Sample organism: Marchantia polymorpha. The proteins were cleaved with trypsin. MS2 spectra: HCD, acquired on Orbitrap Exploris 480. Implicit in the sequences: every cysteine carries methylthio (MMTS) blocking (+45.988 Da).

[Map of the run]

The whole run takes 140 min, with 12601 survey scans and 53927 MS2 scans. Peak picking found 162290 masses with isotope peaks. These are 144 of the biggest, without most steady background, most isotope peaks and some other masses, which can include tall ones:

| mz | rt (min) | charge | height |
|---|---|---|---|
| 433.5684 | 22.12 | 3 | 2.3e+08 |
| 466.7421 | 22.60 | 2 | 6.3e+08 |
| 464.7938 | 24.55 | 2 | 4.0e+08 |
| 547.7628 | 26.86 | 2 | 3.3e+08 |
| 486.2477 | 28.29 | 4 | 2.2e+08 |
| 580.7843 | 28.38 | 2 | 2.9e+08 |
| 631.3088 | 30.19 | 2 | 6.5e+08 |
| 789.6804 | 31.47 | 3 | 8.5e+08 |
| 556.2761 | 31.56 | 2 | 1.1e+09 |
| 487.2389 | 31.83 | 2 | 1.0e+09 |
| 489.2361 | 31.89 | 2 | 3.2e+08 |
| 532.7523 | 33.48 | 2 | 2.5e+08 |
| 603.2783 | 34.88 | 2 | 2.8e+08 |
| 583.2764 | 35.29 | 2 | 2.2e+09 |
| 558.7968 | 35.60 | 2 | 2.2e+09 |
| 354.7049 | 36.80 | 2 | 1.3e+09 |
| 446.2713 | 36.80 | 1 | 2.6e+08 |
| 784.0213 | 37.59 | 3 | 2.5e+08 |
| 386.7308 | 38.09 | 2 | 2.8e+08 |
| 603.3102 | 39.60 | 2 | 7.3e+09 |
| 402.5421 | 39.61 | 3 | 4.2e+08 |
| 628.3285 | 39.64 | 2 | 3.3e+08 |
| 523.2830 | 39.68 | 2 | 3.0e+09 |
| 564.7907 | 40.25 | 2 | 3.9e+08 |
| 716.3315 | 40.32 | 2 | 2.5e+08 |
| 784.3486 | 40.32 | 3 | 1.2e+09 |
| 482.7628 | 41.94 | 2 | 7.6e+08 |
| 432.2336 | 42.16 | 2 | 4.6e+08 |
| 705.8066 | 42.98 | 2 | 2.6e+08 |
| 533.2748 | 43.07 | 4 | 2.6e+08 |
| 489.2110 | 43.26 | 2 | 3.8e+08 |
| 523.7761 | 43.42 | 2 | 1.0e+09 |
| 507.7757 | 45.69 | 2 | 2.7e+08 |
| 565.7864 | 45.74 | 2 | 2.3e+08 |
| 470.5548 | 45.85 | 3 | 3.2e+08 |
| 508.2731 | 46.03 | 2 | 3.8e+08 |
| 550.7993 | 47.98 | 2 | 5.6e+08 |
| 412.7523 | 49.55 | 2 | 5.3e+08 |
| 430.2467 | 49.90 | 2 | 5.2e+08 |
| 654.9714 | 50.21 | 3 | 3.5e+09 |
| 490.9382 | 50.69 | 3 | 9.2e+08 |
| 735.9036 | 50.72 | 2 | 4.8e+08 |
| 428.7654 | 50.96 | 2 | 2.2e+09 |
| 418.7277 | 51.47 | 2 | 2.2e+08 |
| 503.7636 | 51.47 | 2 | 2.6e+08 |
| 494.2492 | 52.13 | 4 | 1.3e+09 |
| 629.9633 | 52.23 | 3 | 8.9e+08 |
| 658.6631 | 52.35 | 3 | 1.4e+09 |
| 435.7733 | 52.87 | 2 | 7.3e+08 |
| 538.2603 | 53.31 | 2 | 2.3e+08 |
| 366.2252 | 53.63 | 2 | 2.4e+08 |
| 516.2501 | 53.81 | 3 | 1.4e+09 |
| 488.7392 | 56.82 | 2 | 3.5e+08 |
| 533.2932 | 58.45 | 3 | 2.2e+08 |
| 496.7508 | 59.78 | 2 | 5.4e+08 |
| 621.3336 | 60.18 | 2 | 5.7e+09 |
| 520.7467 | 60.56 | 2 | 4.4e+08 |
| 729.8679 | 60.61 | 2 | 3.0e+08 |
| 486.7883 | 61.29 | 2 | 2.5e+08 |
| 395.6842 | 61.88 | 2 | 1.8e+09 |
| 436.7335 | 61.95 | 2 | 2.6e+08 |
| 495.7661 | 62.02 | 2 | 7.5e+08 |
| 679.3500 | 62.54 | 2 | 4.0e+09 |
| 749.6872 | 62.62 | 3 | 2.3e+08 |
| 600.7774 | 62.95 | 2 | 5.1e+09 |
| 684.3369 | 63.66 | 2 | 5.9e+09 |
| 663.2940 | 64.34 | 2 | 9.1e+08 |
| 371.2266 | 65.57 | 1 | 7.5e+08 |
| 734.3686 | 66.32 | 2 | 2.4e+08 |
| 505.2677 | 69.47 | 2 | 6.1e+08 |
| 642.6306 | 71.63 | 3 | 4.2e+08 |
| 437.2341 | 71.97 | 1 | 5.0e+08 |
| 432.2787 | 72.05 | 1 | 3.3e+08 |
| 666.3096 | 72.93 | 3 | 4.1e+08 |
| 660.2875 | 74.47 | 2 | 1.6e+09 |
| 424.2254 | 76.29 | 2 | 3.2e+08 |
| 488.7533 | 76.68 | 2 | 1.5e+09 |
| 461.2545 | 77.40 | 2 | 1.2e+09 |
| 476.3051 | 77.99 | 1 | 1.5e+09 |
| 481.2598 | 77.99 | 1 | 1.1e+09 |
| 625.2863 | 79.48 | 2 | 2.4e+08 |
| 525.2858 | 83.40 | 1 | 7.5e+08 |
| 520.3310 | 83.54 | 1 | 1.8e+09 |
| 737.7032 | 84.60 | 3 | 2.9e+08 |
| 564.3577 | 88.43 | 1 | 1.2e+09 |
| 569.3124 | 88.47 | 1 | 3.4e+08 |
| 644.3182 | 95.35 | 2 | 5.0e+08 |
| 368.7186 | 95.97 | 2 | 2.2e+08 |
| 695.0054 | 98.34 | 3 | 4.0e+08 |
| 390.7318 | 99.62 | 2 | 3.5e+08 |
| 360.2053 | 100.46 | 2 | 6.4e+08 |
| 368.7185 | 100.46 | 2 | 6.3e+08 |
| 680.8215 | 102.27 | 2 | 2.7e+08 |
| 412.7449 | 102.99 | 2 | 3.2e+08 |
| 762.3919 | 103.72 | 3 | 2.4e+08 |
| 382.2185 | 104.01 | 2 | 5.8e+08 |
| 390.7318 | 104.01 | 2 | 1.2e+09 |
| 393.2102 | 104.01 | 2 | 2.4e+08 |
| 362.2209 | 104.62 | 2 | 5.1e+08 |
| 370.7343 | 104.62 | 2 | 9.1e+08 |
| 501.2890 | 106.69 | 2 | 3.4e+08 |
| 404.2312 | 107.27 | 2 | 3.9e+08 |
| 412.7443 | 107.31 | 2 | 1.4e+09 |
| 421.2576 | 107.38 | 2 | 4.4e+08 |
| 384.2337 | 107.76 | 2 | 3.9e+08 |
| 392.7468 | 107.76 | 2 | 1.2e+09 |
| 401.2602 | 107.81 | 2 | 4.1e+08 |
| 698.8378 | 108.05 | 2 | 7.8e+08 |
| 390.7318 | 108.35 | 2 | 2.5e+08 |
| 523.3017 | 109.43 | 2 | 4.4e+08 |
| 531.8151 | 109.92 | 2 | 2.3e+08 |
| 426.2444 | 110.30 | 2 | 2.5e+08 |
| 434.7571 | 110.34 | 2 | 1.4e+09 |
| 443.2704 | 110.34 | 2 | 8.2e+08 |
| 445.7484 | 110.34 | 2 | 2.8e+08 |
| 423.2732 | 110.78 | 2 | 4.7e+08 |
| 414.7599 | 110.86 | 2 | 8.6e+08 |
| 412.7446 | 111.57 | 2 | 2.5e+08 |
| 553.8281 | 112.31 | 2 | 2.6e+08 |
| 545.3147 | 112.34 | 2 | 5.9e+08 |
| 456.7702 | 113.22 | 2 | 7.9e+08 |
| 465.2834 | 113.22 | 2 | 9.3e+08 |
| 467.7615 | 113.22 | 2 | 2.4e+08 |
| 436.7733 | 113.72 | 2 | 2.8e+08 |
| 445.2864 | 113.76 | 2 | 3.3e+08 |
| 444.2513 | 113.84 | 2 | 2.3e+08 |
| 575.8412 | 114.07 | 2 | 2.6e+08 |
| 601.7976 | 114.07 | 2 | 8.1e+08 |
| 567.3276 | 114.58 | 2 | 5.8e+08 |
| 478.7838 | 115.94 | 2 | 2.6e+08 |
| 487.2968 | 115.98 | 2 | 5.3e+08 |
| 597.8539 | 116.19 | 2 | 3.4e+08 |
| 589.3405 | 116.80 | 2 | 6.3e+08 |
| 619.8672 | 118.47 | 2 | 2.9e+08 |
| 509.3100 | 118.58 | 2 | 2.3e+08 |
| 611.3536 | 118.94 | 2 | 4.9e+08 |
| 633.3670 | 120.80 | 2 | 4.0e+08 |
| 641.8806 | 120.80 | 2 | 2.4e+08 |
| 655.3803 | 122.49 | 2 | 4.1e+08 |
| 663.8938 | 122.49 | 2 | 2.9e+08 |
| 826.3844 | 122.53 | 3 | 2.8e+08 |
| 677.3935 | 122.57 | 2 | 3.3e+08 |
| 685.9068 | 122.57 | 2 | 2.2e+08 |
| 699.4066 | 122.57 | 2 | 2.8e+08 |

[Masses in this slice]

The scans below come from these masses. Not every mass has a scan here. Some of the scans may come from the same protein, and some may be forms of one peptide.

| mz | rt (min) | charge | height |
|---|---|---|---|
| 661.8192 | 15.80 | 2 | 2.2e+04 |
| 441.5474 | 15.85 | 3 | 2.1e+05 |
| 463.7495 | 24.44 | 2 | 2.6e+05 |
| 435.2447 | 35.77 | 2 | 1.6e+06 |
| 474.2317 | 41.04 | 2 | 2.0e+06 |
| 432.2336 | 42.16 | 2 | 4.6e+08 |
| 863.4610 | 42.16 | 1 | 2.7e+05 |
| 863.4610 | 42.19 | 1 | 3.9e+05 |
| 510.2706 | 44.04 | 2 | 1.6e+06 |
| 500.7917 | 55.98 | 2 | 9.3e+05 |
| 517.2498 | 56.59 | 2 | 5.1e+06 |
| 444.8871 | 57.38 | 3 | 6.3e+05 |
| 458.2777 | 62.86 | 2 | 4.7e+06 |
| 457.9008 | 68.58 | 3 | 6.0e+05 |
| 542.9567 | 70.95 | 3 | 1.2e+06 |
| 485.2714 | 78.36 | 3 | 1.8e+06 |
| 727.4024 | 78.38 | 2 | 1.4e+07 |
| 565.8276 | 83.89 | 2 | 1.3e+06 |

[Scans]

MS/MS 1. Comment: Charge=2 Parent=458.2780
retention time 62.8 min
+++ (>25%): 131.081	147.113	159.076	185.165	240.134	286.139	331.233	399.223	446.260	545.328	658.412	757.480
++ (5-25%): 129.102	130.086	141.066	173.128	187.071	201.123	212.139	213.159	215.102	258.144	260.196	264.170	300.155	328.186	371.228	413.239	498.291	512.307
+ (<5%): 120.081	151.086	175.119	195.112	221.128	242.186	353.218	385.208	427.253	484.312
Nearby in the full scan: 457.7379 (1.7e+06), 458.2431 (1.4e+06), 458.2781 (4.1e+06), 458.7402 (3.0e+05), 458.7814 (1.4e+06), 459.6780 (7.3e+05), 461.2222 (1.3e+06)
Fragment matches:
658.412 → y6
545.328 → y5
240.134 → b3-H2O
185.165 → int. VI-CO
399.223 → int. IVDA
446.260 → y4
131.081 → a2
757.480 → y7
286.139 → int. VDA
159.076 → b2
331.233 → y3
147.113 → y1
213.159 → int. VI
260.196 → y2
141.066 → b2-H2O
328.186 → int. IVD
129.102 → y1-H2O
371.228 → b4
173.128 → int. TV-CO
130.086 → y1-NH3
258.144 → b3
300.155 → int. DAL
215.102 → int. VD
201.123 → int. TV
187.071 → int. DA
427.253 → int. VIVD
353.218 → b4-H2O
242.186 → y2-H2O
What it could be:
1. GTVIVDALK, 99%
Source protein: UTP--glucose-1-phosphate uridylyltransferase (AXG93_267s1180, A0A176VMI2)

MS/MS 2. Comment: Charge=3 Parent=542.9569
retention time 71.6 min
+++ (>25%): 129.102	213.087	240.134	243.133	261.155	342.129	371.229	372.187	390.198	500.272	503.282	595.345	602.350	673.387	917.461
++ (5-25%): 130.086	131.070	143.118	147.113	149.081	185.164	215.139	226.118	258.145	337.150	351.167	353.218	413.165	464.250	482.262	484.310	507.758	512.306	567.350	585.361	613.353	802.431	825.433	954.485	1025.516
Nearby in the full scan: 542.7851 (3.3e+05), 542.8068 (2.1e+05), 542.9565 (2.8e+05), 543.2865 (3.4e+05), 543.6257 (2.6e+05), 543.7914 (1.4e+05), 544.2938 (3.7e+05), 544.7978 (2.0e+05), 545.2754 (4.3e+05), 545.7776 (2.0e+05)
Fragment matches:
503.282 → y4
261.155 → y2
213.087 → int. PD
129.102 → y1-H2O
243.133 → int. LE
602.350 → y5
372.187 → y3-H2O
390.198 → y3
371.229 → b3
342.129 → int. PDE
673.387 → y6
917.461 → y8
240.134 → b2-H2O
500.272 → b4
595.345 → b5-H2O
613.353 → b5
802.431 → y7
147.113 → y1
507.758 → y9(2+)
825.433 → b7
353.218 → b3-H2O
484.310 → int. KLEI
1025.516 → b9
215.139 → int. LE-CO
482.262 → b4-H2O
413.165 → int. PDEA
954.485 → b8
258.145 → b2
585.361 → a5
130.086 → y1-NH3
What it could be:
1. EKLEIPDEAVIENK, 99%
Source protein: UTP--glucose-1-phosphate uridylyltransferase (AXG93_267s1180, A0A176VMI2)

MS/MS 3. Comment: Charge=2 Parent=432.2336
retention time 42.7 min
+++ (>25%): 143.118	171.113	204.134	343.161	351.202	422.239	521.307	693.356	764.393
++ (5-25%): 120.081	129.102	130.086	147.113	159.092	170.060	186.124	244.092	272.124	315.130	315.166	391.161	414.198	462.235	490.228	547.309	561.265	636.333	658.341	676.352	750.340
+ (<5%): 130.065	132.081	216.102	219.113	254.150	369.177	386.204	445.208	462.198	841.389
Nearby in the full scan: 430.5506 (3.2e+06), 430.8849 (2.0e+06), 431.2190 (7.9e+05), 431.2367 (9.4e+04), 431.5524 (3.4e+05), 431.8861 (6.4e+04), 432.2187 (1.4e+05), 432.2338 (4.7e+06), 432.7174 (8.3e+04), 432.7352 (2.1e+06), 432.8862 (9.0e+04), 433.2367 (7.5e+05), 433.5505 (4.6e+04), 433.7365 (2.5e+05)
Fragment matches:
143.118 → a2
764.393 → y8
693.356 → y7
351.202 → y3
171.113 → b2
204.134 → y2
422.239 → y4
343.161 → b4
521.307 → y5
272.124 → int. GDV
147.113 → y1
129.102 → y1-H2O
244.092 → int. AGD
315.166 → a4
130.086 → y1-NH3
636.333 → y6
120.081 → immonium F
186.124 → y2-H2O
219.113 → int. AF
What it could be:
1. VAGDVAFGK, 99%
Source protein: UTP--glucose-1-phosphate uridylyltransferase (AXG93_267s1180, A0A176VMI2)

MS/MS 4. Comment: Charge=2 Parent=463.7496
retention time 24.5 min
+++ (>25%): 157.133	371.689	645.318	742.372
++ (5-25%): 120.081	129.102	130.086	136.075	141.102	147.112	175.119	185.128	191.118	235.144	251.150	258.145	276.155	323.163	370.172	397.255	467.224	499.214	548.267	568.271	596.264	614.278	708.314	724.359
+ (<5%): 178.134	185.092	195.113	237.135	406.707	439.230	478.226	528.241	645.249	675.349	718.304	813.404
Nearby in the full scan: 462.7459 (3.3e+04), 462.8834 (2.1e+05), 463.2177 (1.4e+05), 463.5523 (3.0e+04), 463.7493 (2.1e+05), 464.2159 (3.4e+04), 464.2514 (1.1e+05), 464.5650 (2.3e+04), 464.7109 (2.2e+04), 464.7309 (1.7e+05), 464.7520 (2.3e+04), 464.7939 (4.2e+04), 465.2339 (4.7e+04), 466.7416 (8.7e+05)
Fragment matches:
371.689 → y7(2+)
645.318 → y6
742.372 → y7
157.133 → a2
129.102 → y1-H2O
147.112 → y1
323.163 → y6(2+)
185.128 → b2
596.264 → int. PPSNAE
130.086 → y1-NH3
258.145 → y2-H2O
499.214 → int. PSNAE
548.267 → y5
370.172 → int. PSNA
724.359 → y7-H2O
467.224 → int. PPSNA
276.155 → y2
813.404 → y8
195.113 → int. PP
185.092 → int. PS
What it could be:
1. IAPPSNAEK, 99%
Source protein: Protein NEOXANTHIN-DEFICIENT 1 (Mp_1g14820, A0AAF6AQ93)

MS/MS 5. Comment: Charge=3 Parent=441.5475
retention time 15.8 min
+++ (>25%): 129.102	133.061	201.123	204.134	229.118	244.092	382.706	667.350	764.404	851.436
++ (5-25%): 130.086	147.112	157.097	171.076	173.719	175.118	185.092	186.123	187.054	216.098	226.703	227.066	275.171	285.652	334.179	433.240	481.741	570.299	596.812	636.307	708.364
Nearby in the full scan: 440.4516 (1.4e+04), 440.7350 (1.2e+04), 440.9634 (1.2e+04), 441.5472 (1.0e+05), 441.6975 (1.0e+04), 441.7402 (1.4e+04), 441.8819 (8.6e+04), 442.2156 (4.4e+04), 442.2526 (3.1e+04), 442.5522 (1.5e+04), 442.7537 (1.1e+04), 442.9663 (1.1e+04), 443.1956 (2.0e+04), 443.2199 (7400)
Fragment matches:
764.404 → y8
201.123 → a2
667.350 → y7
129.102 → y1-H2O
244.092 → int. DQ
382.706 → y8(2+)
851.436 → y9
204.134 → y2
229.118 → b2
570.299 → y6
157.097 → int. SP-CO
147.112 → y1
433.240 → y5
334.179 → y7(2+)
481.741 → y10-NH3(2+)
216.098 → int. QS
130.086 → y1-NH3
185.092 → int. SP
186.123 → y2-H2O
275.171 → y3
285.652 → y6(2+)
What it could be:
1. VEDQSPPHSAAGK, 99%
Source protein: peptidylprolyl isomerase (AXG93_1865s1060, A0A176WGP3)

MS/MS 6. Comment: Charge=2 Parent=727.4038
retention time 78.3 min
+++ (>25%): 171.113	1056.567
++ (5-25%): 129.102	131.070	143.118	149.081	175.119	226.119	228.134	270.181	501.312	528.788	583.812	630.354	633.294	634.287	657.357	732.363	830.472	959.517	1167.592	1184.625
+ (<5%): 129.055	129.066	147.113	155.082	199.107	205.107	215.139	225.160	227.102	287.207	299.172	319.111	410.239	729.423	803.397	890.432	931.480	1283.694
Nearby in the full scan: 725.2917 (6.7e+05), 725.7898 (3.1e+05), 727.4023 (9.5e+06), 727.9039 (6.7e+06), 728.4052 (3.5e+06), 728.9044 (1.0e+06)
Fragment matches:
1056.567 → y9
171.113 → b2
228.134 → int. VQ
143.118 → a2
830.472 → y7
583.812 → y10-H2O(2+)
270.181 → b3
1184.625 → y10
630.354 → y5
528.788 → y9(2+)
1167.592 → y10-NH3
959.517 → y8
226.119 → int. QP
175.119 → y1
501.312 → y4
227.102 → int. PE
1283.694 → y11
729.423 → y6
199.107 → int. PE-CO
What it could be:
1. AVVQPETVENVLR, 99%
Source protein: Uncharacterized protein (AXG93_1054s1230, A0A176WMH4)

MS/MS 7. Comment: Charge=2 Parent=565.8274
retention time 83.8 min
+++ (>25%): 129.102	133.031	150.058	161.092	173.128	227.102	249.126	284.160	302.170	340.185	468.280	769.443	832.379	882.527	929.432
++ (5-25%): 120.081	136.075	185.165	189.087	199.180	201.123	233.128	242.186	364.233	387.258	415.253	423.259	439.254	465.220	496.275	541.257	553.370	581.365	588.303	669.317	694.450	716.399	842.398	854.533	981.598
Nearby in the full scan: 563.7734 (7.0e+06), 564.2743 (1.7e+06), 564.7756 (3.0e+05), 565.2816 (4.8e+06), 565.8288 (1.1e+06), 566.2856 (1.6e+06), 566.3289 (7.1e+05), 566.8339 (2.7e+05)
Fragment matches:
150.058 → y1
173.128 → int. SI-CO
882.527 → b8
340.185 → int. PEI
769.443 → b7
284.160 → b3-H2O
302.170 → b3
161.092 → a2
249.126 → y2
468.280 → int. LKPE
227.102 → int. PE
189.087 → b2
439.254 → int. PEIV
588.303 → y5
415.253 → b4
242.186 → int. LK
201.123 → int. SI
716.399 → y6
854.533 → a8
981.598 → b9
387.258 → a4
What it could be:
1. TSILKPEIVM, 99%
Source protein: mannose-1-phosphate guanylyltransferase (AXG93_4893s1040, A0A176WHS8)

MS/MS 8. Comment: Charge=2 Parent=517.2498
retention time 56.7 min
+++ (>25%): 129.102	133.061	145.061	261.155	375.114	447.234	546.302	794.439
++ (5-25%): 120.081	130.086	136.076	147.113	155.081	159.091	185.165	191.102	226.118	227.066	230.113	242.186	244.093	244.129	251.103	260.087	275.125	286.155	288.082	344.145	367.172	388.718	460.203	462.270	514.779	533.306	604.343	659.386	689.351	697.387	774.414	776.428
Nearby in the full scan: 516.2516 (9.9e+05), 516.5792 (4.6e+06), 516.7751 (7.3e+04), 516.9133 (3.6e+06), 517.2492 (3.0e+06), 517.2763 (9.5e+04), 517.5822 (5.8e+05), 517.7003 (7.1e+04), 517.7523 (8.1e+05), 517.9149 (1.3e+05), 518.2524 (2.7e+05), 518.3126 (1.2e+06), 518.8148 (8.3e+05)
Fragment matches:
129.102 → y1-H2O
145.061 → b2
261.155 → y2
447.234 → y3
546.302 → y4
375.114 → b4
260.087 → b3
159.091 → immonium W
147.113 → y1
244.129 → y2-NH3
288.082 → int. GDD
130.086 → y1-NH3
774.414 → y6
344.145 → int. DDI
659.386 → y5
What it could be:
1. SGDDIVWNK, 99%
Source protein: UTP--glucose-1-phosphate uridylyltransferase (AXG93_267s1180, A0A176VMI2)

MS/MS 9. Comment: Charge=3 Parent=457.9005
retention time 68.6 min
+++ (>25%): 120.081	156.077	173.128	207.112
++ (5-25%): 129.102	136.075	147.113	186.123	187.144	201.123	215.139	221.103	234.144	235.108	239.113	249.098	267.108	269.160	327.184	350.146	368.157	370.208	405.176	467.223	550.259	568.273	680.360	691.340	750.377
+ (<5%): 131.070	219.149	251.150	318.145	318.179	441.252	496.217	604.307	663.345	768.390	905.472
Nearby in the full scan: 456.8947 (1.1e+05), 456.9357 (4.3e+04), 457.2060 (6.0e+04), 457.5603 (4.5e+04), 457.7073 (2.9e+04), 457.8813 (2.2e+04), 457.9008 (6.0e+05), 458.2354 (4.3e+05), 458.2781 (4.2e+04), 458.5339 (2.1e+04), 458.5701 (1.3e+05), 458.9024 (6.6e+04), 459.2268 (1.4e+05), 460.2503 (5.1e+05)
Fragment matches:
156.077 → y1
173.128 → a2
120.081 → immonium F
207.112 → int. SF-CO
267.108 → int. EH
568.273 → b5
269.160 → y2
350.146 → int. EHT-H2O
249.098 → int. EH-H2O
550.259 → b5-H2O
201.123 → b2
691.340 → y6
370.208 → y3
239.113 → int. HT
235.108 → int. SF
221.103 → int. HT-H2O
467.223 → b4
750.377 → b7-H2O
368.157 → int. EHT
215.139 → int. TL
187.144 → int. TL-CO
604.307 → y5
768.390 → b7
905.472 → y8
663.345 → b6-H2O
251.150 → y2-H2O
What it could be:
1. SLEHTLSFSTIH, 99%
Source protein: Uncharacterized protein (AXG93_1054s1230, A0A176WMH4)

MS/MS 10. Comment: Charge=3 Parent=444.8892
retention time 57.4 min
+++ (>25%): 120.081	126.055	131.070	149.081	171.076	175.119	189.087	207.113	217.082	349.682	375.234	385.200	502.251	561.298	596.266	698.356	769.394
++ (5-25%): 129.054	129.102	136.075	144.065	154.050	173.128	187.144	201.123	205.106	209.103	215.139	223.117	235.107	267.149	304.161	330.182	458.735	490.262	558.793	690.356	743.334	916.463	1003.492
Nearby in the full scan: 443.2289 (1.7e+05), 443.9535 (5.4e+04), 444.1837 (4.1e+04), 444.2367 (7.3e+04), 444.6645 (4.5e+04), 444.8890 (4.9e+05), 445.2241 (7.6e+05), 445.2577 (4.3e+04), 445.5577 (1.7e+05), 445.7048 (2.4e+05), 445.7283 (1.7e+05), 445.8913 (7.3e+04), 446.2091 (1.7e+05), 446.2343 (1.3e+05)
Fragment matches:
120.081 → immonium F
189.087 → a2
561.298 → y5
349.682 → y6(2+)
698.356 → y6
217.082 → b2
769.394 → y7
502.251 → y9(2+)
207.113 → int. SF-CO
175.119 → y1
385.200 → y7(2+)
375.234 → y3
490.262 → y4
209.103 → int. AH
1003.492 → y9
458.735 → y8(2+)
173.128 → int. IS-CO
235.107 → int. SF
916.463 → y8
201.123 → int. IS
558.793 → y10(2+)
What it could be:
1. SEISFAHADSLR, 99%
Source protein: Uncharacterized protein (AXG93_1054s1230, A0A176WMH4)

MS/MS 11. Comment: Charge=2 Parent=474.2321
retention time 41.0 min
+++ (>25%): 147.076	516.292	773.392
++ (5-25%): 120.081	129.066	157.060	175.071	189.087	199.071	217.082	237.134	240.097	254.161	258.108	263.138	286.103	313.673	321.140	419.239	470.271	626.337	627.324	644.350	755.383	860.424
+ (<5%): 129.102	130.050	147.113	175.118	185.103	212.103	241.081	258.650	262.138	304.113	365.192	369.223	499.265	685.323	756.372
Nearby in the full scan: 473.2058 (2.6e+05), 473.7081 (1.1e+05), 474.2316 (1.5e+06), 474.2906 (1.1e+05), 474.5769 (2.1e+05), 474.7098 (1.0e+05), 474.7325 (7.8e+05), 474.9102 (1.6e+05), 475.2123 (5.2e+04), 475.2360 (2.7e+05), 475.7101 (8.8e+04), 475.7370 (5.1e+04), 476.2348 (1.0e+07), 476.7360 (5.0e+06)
Fragment matches:
516.292 → y4
147.076 → a2
773.392 → y6
644.350 → y5
254.161 → int. PR
175.071 → b2
263.138 → y2
627.324 → y5-NH3
286.103 → b3-H2O
157.060 → b2-H2O
240.097 → int. EQ-H2O
258.108 → int. EQ
755.383 → y6-H2O
217.082 → int. SE
189.087 → int. SE-CO
419.239 → y3
120.081 → immonium F
860.424 → y7
199.071 → int. SE-H2O
756.372 → y6-NH3
304.113 → b3
258.650 → y4(2+)
685.323 → b6
499.265 → y4-NH3
What it could be:
1. SSEQPRPF, 99%
Source protein: Uncharacterized protein (AXG93_1054s1230, A0A176WMH4)

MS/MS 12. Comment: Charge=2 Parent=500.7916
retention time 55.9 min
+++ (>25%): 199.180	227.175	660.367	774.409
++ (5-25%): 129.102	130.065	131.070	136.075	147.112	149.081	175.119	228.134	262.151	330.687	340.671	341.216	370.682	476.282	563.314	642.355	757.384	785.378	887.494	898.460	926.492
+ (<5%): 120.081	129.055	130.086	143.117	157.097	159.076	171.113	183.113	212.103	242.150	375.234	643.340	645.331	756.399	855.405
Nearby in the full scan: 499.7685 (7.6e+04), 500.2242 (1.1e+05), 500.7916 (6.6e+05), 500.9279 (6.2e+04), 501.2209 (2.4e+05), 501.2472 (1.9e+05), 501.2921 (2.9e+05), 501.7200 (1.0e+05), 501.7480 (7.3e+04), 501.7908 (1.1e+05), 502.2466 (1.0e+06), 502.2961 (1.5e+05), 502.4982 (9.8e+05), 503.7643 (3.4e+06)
Fragment matches:
660.367 → y6
774.409 → y7
199.180 → a2
227.175 → b2
330.687 → y6(2+)
563.314 → y5
175.119 → y1
262.151 → y2
887.494 → y8
476.282 → y4
228.134 → int. LN
757.384 → y7-NH3
642.355 → y6-H2O
341.216 → b3
643.340 → y6-NH3
756.399 → y7-H2O
375.234 → y3
212.103 → int. NP
What it could be:
1. LLNPSTLSR, 99%
Source protein: mannose-1-phosphate guanylyltransferase (AXG93_4893s1040, A0A176WHS8)

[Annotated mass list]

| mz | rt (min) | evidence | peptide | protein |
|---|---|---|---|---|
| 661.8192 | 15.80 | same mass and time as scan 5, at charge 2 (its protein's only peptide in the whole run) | VEDQSPPHSAAGK | peptidylprolyl isomerase (A0A176WGP3) (rests on one peptide) |
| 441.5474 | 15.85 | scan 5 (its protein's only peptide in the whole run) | VEDQSPPHSAAGK | peptidylprolyl isomerase (A0A176WGP3) (rests on one peptide) |
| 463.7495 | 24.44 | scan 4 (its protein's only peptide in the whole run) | IAPPSNAEK | Protein NEOXANTHIN-DEFICIENT 1 (A0AAF6AQ93) (rests on one peptide) |
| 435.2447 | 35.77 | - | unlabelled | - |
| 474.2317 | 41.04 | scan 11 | SSEQPRPF | Uncharacterized protein (A0A176WMH4) |
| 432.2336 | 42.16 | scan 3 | VAGDVAFGK | UTP--glucose-1-phosphate uridylyltransferase (A0A176VMI2) |
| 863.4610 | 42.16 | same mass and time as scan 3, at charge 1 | VAGDVAFGK | UTP--glucose-1-phosphate uridylyltransferase (A0A176VMI2) |
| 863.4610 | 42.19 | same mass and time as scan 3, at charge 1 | VAGDVAFGK | UTP--glucose-1-phosphate uridylyltransferase (A0A176VMI2) |
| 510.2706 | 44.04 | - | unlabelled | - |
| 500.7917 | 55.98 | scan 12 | LLNPSTLSR | mannose-1-phosphate guanylyltransferase (A0A176WHS8) |
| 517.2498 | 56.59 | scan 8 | SGDDIVWNK | UTP--glucose-1-phosphate uridylyltransferase (A0A176VMI2) |
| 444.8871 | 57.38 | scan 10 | SEISFAHADSLR | Uncharacterized protein (A0A176WMH4) |
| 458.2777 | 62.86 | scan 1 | GTVIVDALK | UTP--glucose-1-phosphate uridylyltransferase (A0A176VMI2) |
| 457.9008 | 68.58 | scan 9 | SLEHTLSFSTIH | Uncharacterized protein (A0A176WMH4) |
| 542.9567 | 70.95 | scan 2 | EKLEIPDEAVIENK | UTP--glucose-1-phosphate uridylyltransferase (A0A176VMI2) |
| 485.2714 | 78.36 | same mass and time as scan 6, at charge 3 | AVVQPETVENVLR | Uncharacterized protein (A0A176WMH4) |
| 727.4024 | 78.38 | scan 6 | AVVQPETVENVLR | Uncharacterized protein (A0A176WMH4) |
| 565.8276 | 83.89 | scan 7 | TSILKPEIVM | mannose-1-phosphate guanylyltransferase (A0A176WHS8) |

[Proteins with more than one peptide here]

- Scans 1, 2, 3 and 8: 4 peptides of UTP--glucose-1-phosphate uridylyltransferase (AXG93_267s1180, A0A176VMI2). These scans cover residues 45-53, 429-437 and 443-465 of its 476 residues.
- Scans 6, 9, 10 and 11: 4 peptides of Uncharacterized protein (AXG93_1054s1230, A0A176WMH4). These scans cover residues 182-193, 205-217 and 272-291 of its 320 residues.
- Scans 7 and 12: 2 peptides of mannose-1-phosphate guanylyltransferase (AXG93_4893s1040, A0A176WHS8). These scans cover residues 178-186 and 352-361 of its 361 residues.